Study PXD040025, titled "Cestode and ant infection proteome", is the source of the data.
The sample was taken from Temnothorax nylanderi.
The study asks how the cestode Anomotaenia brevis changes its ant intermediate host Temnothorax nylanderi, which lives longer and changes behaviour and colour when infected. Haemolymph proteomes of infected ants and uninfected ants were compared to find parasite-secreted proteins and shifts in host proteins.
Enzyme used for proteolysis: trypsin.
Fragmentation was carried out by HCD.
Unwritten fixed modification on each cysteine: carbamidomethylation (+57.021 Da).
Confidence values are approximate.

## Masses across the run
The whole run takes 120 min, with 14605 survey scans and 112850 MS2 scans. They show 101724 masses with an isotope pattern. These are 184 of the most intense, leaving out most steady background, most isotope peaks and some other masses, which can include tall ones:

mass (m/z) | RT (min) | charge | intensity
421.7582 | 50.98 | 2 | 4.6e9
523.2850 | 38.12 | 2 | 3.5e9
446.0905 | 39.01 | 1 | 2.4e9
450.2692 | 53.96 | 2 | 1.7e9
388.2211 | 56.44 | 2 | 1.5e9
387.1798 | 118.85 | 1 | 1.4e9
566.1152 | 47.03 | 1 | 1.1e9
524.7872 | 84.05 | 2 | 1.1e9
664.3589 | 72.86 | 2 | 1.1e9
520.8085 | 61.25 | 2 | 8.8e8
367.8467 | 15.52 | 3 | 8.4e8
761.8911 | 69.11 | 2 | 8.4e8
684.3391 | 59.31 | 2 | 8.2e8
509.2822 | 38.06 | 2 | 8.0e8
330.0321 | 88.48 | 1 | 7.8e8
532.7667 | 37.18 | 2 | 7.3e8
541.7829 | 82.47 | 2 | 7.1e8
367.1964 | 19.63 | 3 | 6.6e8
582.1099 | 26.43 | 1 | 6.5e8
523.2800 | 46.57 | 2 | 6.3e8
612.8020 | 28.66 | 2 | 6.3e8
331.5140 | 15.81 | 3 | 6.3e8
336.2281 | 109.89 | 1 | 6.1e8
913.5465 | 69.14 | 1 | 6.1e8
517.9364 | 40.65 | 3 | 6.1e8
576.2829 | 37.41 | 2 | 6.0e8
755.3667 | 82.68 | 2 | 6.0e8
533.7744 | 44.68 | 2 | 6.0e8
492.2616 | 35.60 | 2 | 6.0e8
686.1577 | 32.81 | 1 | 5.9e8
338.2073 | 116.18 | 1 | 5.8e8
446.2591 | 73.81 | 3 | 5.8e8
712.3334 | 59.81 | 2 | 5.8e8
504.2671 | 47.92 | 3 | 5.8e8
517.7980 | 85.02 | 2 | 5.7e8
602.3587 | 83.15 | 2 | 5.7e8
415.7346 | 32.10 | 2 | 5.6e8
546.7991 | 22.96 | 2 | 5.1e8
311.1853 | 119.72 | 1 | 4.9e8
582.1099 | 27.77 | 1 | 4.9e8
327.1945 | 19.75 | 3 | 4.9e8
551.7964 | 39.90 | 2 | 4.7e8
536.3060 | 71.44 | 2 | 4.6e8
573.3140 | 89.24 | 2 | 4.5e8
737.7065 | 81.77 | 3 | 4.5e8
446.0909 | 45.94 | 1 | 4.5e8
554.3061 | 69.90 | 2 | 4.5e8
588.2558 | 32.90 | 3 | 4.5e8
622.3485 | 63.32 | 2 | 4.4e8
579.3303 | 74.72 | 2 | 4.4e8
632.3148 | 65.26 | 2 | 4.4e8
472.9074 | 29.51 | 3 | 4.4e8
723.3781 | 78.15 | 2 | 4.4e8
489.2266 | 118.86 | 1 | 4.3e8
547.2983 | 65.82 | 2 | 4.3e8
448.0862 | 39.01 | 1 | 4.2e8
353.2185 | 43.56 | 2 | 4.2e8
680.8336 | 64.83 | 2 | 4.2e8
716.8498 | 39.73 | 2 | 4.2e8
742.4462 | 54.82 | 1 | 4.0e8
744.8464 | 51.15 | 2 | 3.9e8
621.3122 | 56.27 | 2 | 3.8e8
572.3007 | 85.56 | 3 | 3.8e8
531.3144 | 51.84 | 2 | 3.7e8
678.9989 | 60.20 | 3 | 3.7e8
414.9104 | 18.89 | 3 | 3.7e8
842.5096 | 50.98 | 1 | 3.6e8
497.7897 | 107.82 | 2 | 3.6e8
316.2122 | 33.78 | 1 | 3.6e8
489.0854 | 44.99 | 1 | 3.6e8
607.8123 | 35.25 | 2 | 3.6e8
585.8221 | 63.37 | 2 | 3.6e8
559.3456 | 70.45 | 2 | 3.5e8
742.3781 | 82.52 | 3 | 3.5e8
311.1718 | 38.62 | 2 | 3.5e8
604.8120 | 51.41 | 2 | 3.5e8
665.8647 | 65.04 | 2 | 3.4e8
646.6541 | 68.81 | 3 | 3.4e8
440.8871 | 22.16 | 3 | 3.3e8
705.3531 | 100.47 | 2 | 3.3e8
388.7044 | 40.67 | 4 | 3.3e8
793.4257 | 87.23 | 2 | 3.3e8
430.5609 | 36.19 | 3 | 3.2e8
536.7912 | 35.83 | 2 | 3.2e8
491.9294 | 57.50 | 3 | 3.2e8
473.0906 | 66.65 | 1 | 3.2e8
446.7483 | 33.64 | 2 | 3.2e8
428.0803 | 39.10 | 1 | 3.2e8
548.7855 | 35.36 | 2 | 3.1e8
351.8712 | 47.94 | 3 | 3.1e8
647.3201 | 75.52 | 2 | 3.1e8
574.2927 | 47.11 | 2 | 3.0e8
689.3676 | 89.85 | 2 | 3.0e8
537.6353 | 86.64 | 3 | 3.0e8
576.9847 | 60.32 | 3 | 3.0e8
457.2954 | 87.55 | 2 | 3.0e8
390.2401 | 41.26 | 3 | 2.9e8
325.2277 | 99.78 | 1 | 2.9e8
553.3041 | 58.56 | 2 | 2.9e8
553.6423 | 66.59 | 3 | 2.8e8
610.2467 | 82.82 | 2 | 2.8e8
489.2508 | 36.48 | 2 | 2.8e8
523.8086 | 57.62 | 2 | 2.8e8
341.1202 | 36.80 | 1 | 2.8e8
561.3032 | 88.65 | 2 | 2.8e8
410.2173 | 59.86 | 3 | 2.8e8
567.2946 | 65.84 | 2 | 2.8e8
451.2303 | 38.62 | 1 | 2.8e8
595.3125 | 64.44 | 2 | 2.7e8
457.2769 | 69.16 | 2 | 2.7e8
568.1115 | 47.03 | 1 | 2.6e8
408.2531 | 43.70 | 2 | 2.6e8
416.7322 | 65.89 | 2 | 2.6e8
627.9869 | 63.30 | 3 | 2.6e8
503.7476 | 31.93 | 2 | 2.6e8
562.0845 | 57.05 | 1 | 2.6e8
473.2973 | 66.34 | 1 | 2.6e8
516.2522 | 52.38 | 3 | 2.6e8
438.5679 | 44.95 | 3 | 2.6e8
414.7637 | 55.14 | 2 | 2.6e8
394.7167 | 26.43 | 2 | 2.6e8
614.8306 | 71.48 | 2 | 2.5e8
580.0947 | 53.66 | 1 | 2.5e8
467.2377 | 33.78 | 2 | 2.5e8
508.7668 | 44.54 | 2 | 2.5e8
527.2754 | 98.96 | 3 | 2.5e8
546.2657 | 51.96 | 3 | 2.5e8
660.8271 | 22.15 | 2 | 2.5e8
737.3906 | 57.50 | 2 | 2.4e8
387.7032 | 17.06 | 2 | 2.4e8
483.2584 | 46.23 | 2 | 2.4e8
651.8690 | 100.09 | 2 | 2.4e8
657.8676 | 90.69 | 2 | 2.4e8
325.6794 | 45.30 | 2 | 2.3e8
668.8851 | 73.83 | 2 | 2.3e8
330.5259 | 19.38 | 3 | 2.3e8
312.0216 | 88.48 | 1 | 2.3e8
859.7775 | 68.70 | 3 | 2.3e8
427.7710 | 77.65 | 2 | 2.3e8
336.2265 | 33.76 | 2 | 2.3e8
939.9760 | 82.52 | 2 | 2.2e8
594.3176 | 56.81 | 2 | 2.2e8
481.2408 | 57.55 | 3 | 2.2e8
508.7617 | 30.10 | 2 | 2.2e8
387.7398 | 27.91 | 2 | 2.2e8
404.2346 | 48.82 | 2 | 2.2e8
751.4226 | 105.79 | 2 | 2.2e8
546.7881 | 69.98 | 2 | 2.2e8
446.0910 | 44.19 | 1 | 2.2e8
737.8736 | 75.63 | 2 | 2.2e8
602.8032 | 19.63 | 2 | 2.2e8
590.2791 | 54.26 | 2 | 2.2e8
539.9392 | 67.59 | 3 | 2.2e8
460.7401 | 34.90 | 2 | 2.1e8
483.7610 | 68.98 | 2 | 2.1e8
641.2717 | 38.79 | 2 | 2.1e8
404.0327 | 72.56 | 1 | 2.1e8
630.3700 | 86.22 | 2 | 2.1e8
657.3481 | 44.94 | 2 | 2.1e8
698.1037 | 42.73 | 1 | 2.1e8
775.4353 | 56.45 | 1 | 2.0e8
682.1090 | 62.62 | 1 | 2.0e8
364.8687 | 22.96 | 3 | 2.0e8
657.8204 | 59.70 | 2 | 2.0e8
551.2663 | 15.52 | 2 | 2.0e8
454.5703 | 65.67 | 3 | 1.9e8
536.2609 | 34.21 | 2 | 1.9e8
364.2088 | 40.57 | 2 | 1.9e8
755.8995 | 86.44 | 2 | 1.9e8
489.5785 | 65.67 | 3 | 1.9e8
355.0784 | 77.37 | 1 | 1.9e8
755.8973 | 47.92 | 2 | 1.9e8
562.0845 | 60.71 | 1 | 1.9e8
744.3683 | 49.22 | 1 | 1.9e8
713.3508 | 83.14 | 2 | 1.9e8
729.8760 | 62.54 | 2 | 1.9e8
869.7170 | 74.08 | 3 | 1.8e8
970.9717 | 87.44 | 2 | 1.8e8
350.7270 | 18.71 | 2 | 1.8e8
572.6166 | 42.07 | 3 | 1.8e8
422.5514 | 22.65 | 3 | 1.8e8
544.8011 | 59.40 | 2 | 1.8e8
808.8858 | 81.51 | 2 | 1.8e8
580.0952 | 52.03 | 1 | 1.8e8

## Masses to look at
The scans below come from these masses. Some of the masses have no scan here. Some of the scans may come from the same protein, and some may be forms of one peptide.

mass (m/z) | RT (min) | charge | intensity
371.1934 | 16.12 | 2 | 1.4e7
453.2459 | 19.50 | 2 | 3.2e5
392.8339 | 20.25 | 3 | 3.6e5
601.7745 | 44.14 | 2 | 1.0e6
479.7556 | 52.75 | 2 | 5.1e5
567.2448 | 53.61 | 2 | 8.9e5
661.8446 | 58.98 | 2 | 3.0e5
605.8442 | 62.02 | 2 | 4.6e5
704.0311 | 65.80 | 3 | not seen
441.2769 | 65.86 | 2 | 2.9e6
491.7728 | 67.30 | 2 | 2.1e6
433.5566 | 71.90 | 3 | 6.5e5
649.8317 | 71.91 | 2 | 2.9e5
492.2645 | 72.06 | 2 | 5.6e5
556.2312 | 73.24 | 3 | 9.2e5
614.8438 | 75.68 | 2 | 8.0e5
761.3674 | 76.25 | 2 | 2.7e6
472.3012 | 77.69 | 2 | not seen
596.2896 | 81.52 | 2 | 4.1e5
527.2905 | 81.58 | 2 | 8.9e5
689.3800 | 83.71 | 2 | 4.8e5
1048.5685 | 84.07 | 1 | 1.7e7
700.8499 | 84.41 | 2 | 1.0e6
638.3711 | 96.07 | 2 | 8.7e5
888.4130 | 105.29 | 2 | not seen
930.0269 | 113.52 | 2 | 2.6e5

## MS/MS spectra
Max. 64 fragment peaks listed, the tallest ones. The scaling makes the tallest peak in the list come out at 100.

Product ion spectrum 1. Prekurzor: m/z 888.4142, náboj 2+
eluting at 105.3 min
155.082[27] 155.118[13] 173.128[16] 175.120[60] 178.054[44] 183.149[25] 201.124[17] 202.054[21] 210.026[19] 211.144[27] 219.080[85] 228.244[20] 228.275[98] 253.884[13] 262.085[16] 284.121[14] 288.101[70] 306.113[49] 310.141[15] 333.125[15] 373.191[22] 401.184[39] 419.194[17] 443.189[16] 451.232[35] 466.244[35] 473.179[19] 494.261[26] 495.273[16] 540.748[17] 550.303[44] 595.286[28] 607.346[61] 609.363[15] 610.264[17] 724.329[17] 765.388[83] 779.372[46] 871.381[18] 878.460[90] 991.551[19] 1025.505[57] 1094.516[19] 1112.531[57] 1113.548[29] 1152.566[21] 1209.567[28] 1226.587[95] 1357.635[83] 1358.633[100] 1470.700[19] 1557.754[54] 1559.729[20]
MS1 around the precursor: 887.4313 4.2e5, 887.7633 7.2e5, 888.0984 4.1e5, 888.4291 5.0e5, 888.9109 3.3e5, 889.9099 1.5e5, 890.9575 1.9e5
Peptide: AM(ox)SIMNSFVNDVFER (almost certain)
Fragment ions: 155.08 (b2-CH4SO); 173.13 (internal-SI-CO); 175.12 (y1); 201.12 (internal-SI); 219.08 (b2); 288.10 (b3-H2O); 306.11 (b3); 333.13 (internal-MNS); 401.18 (b4-H2O); 419.19 (b4); 451.23 (y3); 550.30 (y4); 779.37 (y6); 1025.51 (y8); 1094.52 (y9-H2O); 1112.53 (y9); 1209.57 (y10-NH3); 1226.59 (y10); 1357.64 (y11); 1358.63 (y11 iso1); 1470.70 (y12); 1557.75 (y13)

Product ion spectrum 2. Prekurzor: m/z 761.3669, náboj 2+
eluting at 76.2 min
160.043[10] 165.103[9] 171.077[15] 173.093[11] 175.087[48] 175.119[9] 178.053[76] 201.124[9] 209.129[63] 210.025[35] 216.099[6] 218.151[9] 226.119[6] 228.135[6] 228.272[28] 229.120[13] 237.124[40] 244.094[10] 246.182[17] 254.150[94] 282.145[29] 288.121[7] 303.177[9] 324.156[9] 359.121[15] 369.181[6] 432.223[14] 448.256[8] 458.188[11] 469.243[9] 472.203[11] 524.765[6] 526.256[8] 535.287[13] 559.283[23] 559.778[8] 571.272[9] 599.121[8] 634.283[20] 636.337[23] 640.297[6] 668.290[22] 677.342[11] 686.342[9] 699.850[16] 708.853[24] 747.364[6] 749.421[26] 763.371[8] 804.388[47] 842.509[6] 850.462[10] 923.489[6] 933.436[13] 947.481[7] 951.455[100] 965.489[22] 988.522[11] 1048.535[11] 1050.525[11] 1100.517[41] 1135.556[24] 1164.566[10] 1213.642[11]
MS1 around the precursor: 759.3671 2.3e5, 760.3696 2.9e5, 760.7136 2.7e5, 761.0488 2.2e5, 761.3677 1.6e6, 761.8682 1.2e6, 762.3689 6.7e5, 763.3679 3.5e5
Peptide: IDENVFGLSDEQR (almost certain)
Fragment ions: 175.12 (y1); 201.12 (a2); 229.12 (b2); 303.18 (y2); 359.12 (internal-DEN); 432.22 (y3); 458.19 (internal-DENV); 472.20 (b4); 571.27 (b5); 634.28 (y5); 747.36 (y6); 804.39 (y7); 933.44 (y8-H2O); 951.46 (y8); 1050.53 (y9); 1164.57 (y10)

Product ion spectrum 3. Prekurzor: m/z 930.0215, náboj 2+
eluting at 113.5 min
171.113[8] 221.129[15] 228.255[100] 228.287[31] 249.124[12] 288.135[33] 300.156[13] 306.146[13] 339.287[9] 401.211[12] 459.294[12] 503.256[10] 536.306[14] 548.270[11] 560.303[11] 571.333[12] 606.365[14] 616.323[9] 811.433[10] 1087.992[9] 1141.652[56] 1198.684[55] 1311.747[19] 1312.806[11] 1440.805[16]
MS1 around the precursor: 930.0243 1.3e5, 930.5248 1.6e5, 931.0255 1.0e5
Peptide: FTGIELGPPIEVFALQK (almost certain)
Fragment ions: 171.11 (internal-GI); 221.13 (a2); 249.12 (b2); 288.14 (b3-H2O); 300.16 (internal-GIE); 306.15 (b3); 401.21 (b4-H2O); 459.29 (y4); 536.31 (internal-PPIEV); 548.27 (b5); 571.33 (y10++); 606.37 (y5); 1141.65 (y10); 1198.68 (y11); 1311.75 (y12); 1440.81 (y13)

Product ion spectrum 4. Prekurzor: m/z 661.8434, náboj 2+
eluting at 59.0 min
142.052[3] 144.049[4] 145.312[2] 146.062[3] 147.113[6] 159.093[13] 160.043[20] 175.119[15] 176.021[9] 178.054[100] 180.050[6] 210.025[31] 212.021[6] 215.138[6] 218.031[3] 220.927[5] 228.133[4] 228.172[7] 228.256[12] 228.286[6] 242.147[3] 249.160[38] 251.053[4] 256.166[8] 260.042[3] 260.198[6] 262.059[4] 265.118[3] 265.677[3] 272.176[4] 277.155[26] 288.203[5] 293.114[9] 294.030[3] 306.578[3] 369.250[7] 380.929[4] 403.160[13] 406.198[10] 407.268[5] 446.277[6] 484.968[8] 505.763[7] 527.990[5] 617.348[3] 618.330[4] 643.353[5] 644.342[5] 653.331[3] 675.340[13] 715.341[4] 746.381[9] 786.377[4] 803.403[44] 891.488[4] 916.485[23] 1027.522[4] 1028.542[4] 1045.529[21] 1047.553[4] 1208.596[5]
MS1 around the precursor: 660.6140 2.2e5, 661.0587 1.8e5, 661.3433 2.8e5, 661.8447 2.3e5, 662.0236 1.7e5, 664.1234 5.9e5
Peptide: IYEIGAGSNEIR as its M+1 isotope (almost certain)
Fragment ions: 175.12 (y1); 249.16 (a2); 277.16 (b2); 288.20 (y2); 406.20 (b3); 675.34 (y6); 746.38 (y7); 786.38 (y8-NH3); 803.40 (y8); 916.49 (y9); 1027.52 (y10-H2O); 1045.53 (y10); 1208.60 (y11)

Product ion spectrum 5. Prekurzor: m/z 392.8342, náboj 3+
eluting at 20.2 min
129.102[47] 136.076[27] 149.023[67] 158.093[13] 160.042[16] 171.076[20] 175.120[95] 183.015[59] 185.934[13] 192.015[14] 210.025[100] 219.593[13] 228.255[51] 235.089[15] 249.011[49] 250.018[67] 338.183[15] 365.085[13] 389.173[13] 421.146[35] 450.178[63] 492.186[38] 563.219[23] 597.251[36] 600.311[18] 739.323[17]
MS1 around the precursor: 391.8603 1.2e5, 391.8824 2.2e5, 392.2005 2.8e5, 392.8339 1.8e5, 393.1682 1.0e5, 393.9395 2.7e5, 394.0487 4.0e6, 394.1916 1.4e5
Peptide: QGHDAAFCDR (highly likely)
Fragment ions: 158.09 (a2); 175.12 (y1); 219.59 (b4++); 421.15 (b4-NH3); 450.18 (y3); 492.19 (b5-NH3); 563.22 (b6-NH3); 597.25 (y4); 739.32 (y6)

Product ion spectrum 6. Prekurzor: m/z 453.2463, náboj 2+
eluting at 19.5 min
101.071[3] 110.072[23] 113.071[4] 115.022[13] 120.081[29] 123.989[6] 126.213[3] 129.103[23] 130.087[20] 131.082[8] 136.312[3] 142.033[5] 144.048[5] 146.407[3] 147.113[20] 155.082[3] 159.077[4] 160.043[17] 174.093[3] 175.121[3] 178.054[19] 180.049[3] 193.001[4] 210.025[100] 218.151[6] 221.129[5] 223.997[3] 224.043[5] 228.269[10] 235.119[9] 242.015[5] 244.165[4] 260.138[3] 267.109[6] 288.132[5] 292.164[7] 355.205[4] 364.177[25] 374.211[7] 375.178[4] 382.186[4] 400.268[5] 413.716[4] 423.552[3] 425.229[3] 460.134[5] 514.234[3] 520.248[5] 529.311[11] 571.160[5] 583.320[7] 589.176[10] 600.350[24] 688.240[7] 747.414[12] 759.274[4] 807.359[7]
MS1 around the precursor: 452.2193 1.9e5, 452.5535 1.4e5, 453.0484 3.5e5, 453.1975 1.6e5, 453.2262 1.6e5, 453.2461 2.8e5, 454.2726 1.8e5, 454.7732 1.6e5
Peptide: GTFAERPK (almost certain)
Fragment ions: 120.08 (F immonium); 129.10 (y1-H2O); 130.09 (y1-NH3); 131.08 (a2); 147.11 (y1); 159.08 (b2); 244.17 (y2); 288.13 (b3-H2O); 292.16 (y5-NH3++); 374.21 (y6++); 400.27 (y3); 529.31 (y4); 583.32 (y5-NH3); 600.35 (y5); 747.41 (y6)

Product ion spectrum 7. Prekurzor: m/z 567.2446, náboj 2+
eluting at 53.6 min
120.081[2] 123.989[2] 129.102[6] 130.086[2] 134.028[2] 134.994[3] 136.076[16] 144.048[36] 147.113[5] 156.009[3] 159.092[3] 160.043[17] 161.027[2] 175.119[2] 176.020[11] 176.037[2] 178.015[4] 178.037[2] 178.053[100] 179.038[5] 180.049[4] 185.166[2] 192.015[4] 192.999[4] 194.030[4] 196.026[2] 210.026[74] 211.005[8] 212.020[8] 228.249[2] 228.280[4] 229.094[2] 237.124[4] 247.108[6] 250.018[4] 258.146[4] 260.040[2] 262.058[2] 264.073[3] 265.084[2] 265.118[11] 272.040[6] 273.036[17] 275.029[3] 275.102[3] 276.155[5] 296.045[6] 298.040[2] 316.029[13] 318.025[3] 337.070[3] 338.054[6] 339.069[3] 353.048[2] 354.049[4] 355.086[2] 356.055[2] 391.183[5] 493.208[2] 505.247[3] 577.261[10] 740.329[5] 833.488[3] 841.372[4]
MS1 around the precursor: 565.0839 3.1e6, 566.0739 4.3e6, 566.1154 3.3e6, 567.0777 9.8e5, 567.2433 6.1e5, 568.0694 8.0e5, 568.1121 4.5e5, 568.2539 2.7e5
Peptide: EYTYWDEK (highly likely)
Fragment ions: 129.10 (y1-H2O); 130.09 (y1-NH3); 136.08 (Y immonium); 147.11 (y1); 159.09 (W immonium); 258.15 (y2-H2O); 265.12 (a2); 275.10 (b2-H2O); 276.16 (y2); 391.18 (y3); 577.26 (y4); 740.33 (y5); 841.37 (y6)

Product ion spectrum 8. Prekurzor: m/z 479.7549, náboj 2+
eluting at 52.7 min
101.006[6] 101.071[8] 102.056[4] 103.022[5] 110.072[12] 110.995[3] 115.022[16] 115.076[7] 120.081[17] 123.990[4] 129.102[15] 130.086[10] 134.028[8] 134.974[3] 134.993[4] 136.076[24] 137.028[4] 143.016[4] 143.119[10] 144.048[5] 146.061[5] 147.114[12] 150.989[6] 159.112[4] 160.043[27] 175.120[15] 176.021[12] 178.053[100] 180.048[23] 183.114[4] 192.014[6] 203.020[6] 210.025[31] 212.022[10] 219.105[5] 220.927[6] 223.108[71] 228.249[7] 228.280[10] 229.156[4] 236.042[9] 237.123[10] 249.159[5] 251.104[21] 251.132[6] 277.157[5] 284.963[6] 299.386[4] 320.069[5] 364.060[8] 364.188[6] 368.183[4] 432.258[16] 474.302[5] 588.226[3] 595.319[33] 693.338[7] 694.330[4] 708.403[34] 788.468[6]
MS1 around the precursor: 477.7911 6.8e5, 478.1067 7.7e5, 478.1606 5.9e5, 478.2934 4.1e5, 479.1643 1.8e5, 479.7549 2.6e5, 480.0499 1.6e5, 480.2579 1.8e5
Peptide: SYLYSVAR (highly likely)
Fragment ions: 136.08 (Y immonium); 175.12 (y1); 223.11 (a2); 251.10 (b2); 364.19 (b3); 432.26 (y4); 595.32 (y5); 708.40 (y6)

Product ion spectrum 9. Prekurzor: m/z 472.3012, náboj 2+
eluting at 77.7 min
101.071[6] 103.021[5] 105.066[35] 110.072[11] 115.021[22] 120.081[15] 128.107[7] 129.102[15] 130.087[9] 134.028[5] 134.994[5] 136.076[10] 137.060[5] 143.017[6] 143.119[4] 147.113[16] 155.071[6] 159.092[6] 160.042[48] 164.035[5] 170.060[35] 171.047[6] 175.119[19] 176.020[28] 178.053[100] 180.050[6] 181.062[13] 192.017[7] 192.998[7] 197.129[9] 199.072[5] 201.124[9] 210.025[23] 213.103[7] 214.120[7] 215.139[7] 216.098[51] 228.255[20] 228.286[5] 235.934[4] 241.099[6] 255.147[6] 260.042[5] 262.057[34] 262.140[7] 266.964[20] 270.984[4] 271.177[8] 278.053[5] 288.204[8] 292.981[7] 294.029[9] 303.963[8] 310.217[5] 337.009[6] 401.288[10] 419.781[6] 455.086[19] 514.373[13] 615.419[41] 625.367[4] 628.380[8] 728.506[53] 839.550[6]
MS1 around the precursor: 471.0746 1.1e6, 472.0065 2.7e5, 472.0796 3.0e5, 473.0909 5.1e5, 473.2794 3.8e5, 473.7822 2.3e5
Peptide: SQLTLIIR (almost certain)
Fragment ions: 101.07 (Q immonium); 175.12 (y1); 199.07 (b2-NH3); 216.10 (b2); 271.18 (y2-NH3); 288.20 (y2); 401.29 (y3); 419.78 (y7-H2O++); 514.37 (y4); 615.42 (y5); 728.51 (y6)

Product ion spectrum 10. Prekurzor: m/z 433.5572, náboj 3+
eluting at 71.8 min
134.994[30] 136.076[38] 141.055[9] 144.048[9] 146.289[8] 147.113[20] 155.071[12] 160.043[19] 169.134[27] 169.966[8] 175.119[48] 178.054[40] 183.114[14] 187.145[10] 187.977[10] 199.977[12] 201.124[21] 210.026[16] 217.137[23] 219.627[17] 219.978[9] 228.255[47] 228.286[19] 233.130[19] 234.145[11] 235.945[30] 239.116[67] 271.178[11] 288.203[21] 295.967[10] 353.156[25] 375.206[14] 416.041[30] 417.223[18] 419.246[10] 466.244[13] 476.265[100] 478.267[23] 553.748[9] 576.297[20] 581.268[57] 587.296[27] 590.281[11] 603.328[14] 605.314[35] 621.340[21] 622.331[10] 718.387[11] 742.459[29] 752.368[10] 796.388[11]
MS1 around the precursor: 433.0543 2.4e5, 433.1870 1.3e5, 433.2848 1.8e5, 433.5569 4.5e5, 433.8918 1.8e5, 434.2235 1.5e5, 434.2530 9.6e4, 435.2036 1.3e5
Peptide: THNIDLEGMLR (almost certain)
Fragment ions: 175.12 (y1); 239.12 (b2); 271.18 (y2-NH3); 288.20 (y2); 353.16 (b3); 419.25 (y3); 466.24 (b4); 476.27 (y4); 581.27 (b5); 587.30 (y5-H2O); 605.31 (y5); 718.39 (y6)

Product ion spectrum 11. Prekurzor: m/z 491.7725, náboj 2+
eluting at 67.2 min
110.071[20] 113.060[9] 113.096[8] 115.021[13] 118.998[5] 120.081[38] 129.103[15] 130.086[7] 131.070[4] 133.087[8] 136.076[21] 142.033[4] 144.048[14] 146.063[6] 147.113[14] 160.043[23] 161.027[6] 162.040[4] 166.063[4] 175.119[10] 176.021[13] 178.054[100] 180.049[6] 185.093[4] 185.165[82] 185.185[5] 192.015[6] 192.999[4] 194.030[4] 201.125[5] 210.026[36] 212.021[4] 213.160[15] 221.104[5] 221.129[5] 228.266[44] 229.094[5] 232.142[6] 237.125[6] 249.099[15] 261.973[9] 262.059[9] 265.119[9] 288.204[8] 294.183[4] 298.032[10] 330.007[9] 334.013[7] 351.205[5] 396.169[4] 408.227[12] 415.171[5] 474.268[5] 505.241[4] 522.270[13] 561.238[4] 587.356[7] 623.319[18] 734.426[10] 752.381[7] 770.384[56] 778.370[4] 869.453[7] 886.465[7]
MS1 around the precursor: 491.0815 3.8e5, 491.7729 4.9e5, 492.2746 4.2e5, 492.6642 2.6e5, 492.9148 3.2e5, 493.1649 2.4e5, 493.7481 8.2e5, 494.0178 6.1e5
Peptide: LVFTNGGFK (almost certain)
Fragment ions: 120.08 (F immonium); 129.10 (y1-H2O); 130.09 (y1-NH3); 147.11 (y1); 185.17 (a2); 213.16 (b2); 229.09 (internal-NGG); 294.18 (y2); 351.21 (y3); 408.23 (y4); 505.24 (y5-NH3); 522.27 (y5); 623.32 (y6); 752.38 (y7-H2O); 770.38 (y7); 869.45 (y8)

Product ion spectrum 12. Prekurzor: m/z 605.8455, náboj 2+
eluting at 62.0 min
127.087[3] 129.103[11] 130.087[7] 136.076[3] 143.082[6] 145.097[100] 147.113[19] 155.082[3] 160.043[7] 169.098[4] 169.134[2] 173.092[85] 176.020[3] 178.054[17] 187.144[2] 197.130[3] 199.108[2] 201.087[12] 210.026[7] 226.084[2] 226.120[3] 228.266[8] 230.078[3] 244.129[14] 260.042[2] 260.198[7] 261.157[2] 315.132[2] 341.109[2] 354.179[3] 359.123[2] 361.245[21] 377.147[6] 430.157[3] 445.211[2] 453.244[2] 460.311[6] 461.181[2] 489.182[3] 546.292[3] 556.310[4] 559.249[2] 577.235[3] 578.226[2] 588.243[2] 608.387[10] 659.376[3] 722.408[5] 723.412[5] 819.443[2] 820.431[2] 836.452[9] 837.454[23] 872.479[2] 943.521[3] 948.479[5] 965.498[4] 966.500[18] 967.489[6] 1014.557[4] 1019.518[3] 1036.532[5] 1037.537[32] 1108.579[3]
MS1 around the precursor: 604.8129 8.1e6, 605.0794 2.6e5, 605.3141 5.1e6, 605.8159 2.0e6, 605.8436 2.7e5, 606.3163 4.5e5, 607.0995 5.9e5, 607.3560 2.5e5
Peptide: VPAANVLGEVNK (highly likely)
Fragment ions: 129.10 (y1-H2O); 130.09 (y1-NH3); 147.11 (y1); 169.13 (a2); 197.13 (b2); 244.13 (y2-NH3); 261.16 (y2); 453.24 (b5); 546.29 (y5); 556.31 (y11++); 659.38 (y6); 722.41 (b8); 872.48 (y8); 943.52 (y9); 1014.56 (y10)
Probable co-eluting peptide: TAAENDFVTLK, charge 2, m/z 604.81; its peaks: 173.09 (b2); 260.20 (y2); 361.25 (y3); 460.31 (y4); 836.45 (y7); 965.50 (y8); 1036.53 (y9)

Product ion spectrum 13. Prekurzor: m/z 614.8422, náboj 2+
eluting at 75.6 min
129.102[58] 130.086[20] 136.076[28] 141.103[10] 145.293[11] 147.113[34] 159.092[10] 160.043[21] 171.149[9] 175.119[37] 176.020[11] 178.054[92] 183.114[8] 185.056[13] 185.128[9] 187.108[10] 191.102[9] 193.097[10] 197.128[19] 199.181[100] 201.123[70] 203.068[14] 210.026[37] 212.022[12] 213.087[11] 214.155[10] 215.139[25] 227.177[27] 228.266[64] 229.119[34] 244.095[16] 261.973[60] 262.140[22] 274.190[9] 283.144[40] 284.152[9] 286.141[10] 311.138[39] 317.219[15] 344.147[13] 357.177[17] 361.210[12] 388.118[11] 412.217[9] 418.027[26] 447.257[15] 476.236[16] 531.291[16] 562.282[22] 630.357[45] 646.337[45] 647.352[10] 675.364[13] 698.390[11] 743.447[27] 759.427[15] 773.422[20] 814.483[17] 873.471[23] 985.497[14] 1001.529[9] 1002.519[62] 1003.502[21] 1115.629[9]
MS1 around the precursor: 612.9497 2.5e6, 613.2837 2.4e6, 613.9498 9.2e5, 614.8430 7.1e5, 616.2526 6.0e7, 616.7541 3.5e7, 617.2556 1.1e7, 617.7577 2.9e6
Peptide: IIENLGLDVDK (almost certain)
Fragment ions: 129.10 (y1-H2O); 130.09 (y1-NH3); 147.11 (y1); 199.18 (a2); 227.18 (b2); 262.14 (y2); 286.14 (internal-GLD); 357.18 (internal-IEN); 361.21 (y3); 476.24 (y4); 646.34 (y6); 759.43 (y7); 873.47 (y8); 1002.52 (y9)

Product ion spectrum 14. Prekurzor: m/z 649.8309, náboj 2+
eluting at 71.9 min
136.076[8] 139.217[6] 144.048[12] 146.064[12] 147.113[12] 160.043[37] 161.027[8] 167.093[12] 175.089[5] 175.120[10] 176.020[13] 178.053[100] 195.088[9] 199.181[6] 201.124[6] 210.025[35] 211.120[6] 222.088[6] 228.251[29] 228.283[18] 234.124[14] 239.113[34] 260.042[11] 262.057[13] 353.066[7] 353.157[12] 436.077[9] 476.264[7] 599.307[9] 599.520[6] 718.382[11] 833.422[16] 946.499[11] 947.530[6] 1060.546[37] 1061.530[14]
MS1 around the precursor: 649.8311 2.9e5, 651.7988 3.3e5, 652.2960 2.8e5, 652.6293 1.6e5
The same neutral mass as scan 10, in a different charge state and at about the same time. Recurring here: that scan's b2, b3, y1, y4 and y6.
Peptide: THNIDLEGMLR (almost certain)
Fragment ions: 175.12 (y1); 211.12 (a2); 239.11 (b2); 353.16 (b3); 476.26 (y4); 599.31 (y10++); 718.38 (y6); 833.42 (y7); 946.50 (y8); 1060.55 (y9)

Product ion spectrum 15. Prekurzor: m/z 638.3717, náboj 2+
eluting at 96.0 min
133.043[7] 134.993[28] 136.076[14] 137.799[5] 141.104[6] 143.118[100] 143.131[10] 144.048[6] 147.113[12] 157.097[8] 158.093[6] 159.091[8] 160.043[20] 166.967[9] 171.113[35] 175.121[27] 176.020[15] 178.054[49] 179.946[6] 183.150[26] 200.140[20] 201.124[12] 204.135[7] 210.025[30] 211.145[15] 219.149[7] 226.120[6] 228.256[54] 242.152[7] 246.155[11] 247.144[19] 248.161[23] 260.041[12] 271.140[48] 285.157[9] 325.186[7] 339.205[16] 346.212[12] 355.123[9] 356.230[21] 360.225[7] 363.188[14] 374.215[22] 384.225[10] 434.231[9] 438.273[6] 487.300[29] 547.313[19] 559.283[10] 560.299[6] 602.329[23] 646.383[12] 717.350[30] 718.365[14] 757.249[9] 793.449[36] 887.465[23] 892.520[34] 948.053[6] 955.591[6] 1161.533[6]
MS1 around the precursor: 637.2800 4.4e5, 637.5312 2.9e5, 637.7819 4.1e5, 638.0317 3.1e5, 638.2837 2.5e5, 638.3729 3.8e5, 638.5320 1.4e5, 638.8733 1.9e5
Peptide: VGNIVFVLADTK (almost certain)
Fragment ions: 147.11 (y1); 157.10 (b2); 248.16 (y2); 271.14 (b3); 285.16 (internal-GNI); 346.21 (internal-VFV); 356.23 (a4); 363.19 (y3); 384.23 (b4); 434.23 (y4); 547.31 (y5); 646.38 (y6); 793.45 (y7); 892.52 (y8)

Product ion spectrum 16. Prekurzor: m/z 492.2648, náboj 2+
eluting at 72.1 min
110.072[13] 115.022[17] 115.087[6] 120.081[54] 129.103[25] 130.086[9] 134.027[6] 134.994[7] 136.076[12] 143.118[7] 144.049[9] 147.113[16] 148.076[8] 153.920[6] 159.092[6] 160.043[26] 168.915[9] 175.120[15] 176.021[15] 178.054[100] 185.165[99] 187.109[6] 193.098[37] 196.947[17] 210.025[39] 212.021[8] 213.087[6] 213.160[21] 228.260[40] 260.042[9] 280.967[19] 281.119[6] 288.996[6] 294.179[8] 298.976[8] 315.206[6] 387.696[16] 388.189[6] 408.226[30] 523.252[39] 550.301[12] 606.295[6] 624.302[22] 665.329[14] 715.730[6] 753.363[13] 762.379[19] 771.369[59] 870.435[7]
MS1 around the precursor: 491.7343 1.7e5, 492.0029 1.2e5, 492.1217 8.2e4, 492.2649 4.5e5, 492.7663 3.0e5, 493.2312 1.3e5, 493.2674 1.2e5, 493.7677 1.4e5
Relative to scan 11, this peptide measures about 0.98 Da heavier. Recurring here: that scan's b2, y1, y2 and y4. Shifted by that mass: that scan's y5 to 523.25, y6 to 624.30, y7 to 771.37, y8 to 870.44.
Peptide: LVFTN(deam)GGFK (almost certain)
Fragment ions: 120.08 (F immonium); 129.10 (y1-H2O); 130.09 (y1-NH3); 147.11 (y1); 185.17 (a2); 213.16 (b2); 294.18 (y2); 408.23 (y4); 523.25 (y5); 606.30 (y6-H2O); 624.30 (y6); 753.36 (y7-H2O); 771.37 (y7); 870.44 (y8)

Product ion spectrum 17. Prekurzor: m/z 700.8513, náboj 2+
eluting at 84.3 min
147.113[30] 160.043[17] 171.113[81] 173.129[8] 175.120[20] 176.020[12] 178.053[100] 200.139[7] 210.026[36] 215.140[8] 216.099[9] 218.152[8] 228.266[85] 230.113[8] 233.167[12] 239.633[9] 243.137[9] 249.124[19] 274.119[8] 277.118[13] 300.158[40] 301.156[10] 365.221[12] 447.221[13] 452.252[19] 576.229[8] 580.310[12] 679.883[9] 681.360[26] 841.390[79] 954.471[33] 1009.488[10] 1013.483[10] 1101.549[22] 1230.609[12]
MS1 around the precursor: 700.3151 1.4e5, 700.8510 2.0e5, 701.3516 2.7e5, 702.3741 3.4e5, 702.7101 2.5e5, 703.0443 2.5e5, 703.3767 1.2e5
Peptide: GIEFICTQSFAK (almost certain)
Fragment ions: 147.11 (y1); 171.11 (b2); 200.14 (y2-H2O); 216.10 (internal-QS); 218.15 (y2); 230.11 (internal-TQ); 249.12 (internal-EF-CO); 277.12 (internal-EF); 300.16 (b3); 365.22 (y3); 447.22 (b4); 452.25 (y4); 580.31 (y5); 681.36 (y6); 841.39 (y7); 954.47 (y8); 1101.55 (y9)

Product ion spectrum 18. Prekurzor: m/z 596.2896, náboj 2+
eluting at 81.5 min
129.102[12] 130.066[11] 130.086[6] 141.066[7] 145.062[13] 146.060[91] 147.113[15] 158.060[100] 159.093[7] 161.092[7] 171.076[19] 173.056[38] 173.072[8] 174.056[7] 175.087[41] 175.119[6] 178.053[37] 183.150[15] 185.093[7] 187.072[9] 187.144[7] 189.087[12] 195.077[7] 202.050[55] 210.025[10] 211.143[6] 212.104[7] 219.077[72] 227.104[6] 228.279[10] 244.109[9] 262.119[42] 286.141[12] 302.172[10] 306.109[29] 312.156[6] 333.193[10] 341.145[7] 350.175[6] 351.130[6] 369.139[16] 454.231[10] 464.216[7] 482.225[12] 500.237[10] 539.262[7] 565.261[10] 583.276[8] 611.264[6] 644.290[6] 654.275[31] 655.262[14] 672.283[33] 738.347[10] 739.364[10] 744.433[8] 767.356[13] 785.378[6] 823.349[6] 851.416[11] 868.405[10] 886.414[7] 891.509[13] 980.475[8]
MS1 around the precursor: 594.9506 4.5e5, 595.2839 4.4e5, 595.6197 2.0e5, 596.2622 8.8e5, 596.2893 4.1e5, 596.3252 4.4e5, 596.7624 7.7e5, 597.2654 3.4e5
Peptide: NPELFEEWK (highly likely)
Fragment ions: 129.10 (y1-H2O); 130.09 (y1-NH3); 147.11 (y1); 159.09 (W immonium); 195.08 (b2-NH3); 212.10 (b2); 333.19 (y2); 341.15 (b3); 454.23 (b4); 482.23 (y7-NH3++); 539.26 (y8++); 738.35 (y5); 980.48 (y7)

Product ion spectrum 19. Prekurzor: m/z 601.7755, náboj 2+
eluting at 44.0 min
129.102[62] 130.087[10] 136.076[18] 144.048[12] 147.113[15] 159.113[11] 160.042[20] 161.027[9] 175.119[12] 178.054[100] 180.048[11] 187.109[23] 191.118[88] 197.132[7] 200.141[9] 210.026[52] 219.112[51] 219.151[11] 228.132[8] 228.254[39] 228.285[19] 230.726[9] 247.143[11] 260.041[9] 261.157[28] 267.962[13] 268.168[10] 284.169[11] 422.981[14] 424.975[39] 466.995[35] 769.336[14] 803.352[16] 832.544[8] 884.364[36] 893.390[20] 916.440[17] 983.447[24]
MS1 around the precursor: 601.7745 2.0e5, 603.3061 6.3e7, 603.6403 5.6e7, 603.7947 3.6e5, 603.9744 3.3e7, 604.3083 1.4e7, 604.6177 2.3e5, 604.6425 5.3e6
Peptide: AFVDDTYENK as its M+1 isotope (almost certain)
Fragment ions: 129.10 (y1-H2O); 130.09 (y1-NH3); 136.08 (Y immonium); 147.11 (y1); 191.12 (a2); 219.11 (b2); 261.16 (y2); 769.34 (y6); 884.36 (y7)

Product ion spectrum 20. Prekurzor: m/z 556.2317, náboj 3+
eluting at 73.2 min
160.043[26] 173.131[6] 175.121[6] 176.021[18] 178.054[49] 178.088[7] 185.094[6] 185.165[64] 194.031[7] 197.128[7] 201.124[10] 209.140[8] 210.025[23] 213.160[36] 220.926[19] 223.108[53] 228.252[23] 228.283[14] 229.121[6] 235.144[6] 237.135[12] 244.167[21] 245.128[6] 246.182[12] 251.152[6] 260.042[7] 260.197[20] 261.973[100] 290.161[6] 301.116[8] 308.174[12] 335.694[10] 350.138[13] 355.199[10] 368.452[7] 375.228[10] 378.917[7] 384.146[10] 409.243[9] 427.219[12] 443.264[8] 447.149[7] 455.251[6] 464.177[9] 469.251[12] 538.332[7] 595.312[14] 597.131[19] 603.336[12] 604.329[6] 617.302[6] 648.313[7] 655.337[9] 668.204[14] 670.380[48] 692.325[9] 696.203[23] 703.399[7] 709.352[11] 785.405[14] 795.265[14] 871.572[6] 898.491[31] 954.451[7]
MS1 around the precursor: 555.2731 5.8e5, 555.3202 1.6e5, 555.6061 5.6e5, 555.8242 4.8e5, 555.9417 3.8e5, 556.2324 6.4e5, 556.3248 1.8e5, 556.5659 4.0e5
Peptide: unidentified

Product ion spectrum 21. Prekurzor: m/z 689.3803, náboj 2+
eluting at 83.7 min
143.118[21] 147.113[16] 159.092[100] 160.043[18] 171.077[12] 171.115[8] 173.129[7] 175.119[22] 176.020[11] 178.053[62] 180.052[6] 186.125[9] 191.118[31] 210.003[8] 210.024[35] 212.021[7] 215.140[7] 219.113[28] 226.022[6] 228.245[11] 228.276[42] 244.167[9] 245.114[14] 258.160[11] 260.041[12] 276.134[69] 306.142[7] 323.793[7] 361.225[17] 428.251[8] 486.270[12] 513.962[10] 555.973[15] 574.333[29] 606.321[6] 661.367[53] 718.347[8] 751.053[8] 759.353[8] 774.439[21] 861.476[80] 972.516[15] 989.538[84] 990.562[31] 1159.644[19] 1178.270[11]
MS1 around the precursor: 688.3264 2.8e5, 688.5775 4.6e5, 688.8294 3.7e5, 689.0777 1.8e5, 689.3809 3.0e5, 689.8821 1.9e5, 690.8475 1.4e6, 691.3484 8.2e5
Peptide: AFGIQSLSGTGALR (almost certain)
Fragment ions: 143.12 (internal-GI-CO); 171.12 (internal-GI); 175.12 (y1); 191.12 (a2); 219.11 (b2); 276.13 (b3); 486.27 (y10-H2O++); 574.33 (y6); 661.37 (y7); 861.48 (y9); 972.52 (y10-NH3); 989.54 (y10); 1159.64 (y12)

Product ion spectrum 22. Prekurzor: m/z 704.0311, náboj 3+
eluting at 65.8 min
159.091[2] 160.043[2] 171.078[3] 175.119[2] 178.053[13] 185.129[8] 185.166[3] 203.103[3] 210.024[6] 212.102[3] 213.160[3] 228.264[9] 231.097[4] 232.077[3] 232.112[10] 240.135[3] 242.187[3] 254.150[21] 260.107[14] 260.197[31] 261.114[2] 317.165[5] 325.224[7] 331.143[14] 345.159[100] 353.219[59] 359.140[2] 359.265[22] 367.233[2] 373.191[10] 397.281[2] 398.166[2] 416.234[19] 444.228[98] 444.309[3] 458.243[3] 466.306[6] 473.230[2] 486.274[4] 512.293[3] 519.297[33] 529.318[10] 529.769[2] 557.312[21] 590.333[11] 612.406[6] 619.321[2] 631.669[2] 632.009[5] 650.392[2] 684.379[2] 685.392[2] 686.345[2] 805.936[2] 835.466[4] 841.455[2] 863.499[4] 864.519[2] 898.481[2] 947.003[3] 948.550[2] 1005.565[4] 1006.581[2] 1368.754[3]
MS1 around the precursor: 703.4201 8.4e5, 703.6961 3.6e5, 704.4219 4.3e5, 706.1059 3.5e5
Peptide: TDPNADKPQHGITAFIVER as its M+1 isotope (highly likely)
Fragment ions: 175.12 (y1); 631.67 (y17+++); 632.01 (y17+++ iso1); 684.38 (y12++); 805.94 (y14++); 835.47 (y7); 841.46 (y15++); 898.48 (y16++); 947.00 (y17++); 948.55 (y8); 1005.57 (y9)

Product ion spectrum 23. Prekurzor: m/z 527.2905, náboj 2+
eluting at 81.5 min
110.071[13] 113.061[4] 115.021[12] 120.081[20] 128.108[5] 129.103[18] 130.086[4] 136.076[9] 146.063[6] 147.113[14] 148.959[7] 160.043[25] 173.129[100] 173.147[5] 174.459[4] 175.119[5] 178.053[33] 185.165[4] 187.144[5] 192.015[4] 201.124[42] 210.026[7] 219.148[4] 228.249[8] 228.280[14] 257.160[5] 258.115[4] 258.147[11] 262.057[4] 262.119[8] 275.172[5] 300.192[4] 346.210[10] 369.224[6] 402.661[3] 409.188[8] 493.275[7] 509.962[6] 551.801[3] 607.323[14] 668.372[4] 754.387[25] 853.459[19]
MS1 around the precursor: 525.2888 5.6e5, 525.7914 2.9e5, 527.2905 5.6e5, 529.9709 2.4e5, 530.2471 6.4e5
Peptide: SLVFNFAQK (almost certain)
Fragment ions: 120.08 (F immonium); 129.10 (y1-H2O); 130.09 (y1-NH3); 147.11 (y1); 173.13 (a2); 201.12 (b2); 257.16 (y2-H2O); 258.15 (y2-NH3); 262.12 (internal-FN); 275.17 (y2); 300.19 (b3); 346.21 (y3); 409.19 (internal-FNF); 493.28 (y4); 607.32 (y5); 754.39 (y6); 853.46 (y7)

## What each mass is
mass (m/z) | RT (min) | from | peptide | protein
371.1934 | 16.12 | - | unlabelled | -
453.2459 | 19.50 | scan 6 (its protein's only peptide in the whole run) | GTFAERPK | U1 small nuclear ribonucleoprotein A (A0A6J1PI92) (rests on one peptide)
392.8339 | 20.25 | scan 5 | QGHDAAFCDR | Isovaleryl-CoA dehydrogenase, mitochondrial (A0A4S2K9T7)
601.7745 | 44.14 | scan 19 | AFVDDTYENK as its M+1 isotope | Aspartate aminotransferase (A0A6J1RDE0)
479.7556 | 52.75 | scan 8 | SYLYSVAR | Isovaleryl-CoA dehydrogenase, mitochondrial (A0A4S2K9T7)
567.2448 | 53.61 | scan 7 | EYTYWDEK | Aspartate aminotransferase (A0A6J1RDE0)
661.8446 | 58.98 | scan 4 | IYEIGAGSNEIR as its M+1 isotope | Isovaleryl-CoA dehydrogenase, mitochondrial (A0A4S2K9T7)
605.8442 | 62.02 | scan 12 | VPAANVLGEVNK | Isovaleryl-CoA dehydrogenase, mitochondrial (A0A4S2K9T7)
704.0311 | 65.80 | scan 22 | TDPNADKPQHGITAFIVER as its M+1 isotope | Isovaleryl-CoA dehydrogenase, mitochondrial (A0A4S2K9T7)
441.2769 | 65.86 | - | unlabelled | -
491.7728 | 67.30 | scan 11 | LVFTNGGFK | Aspartate aminotransferase (A0A6J1RDE0)
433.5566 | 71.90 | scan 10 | THNIDLEGMLR | Aspartate aminotransferase (A0A6J1RDE0)
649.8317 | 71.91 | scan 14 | THNIDLEGMLR | Aspartate aminotransferase (A0A6J1RDE0)
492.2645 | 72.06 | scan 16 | LVFTN(deam)GGFK | Aspartate aminotransferase (A0A6J1RDE0)
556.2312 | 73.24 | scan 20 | unlabelled | -
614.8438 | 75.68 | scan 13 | IIENLGLDVDK | Isovaleryl-CoA dehydrogenase, mitochondrial (A0A4S2K9T7)
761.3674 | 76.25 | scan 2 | IDENVFGLSDEQR | Isovaleryl-CoA dehydrogenase, mitochondrial (A0A4S2K9T7)
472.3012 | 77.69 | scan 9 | SQLTLIIR | Aspartate aminotransferase (A0A6J1RDE0)
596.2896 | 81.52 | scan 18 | NPELFEEWK | Aspartate aminotransferase (A0A6J1RDE0)
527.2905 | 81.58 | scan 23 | SLVFNFAQK | Isovaleryl-CoA dehydrogenase, mitochondrial (A0A4S2K9T7)
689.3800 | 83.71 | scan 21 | AFGIQSLSGTGALR | Aspartate aminotransferase (A0A6J1RDE0)
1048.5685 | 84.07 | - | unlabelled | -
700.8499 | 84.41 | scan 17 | GIEFICTQSFAK | Aspartate aminotransferase (A0A6J1RDE0)
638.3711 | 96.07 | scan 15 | VGNIVFVLADTK | Aspartate aminotransferase (A0A6J1RDE0)
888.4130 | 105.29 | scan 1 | AM(ox)SIMNSFVNDVFER | Histone H2B (A0A6J1QS07)
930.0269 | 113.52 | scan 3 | FTGIELGPPIEVFALQK | Aspartate aminotransferase (A0A6J1RDE0)

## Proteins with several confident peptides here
- Scans 2, 4, 5, 8, 12, 13, 22 and 23: 8 peptides of Isovaleryl-CoA dehydrogenase, mitochondrial (DBV15_08181, A0A4S2K9T7, Temnothorax longispinosus). These scans cover residues 31-43, 66-76, 253-262, 431-439, 591-609, 640-651, 718-725 and 779-790 of its 803 residues.
- Scans 3, 7, 9, 10, 11, 14, 15, 16, 17, 18, 19 and 21: 10 peptides of Aspartate aminotransferase (LOC112467737, A0A6J1RDE0, Temnothorax curvispinosus). These scans cover residues 5-31, 99-112, 139-147, 151-169, 241-252, 261-272, 279-286 and 306-314 of its 1106 residues.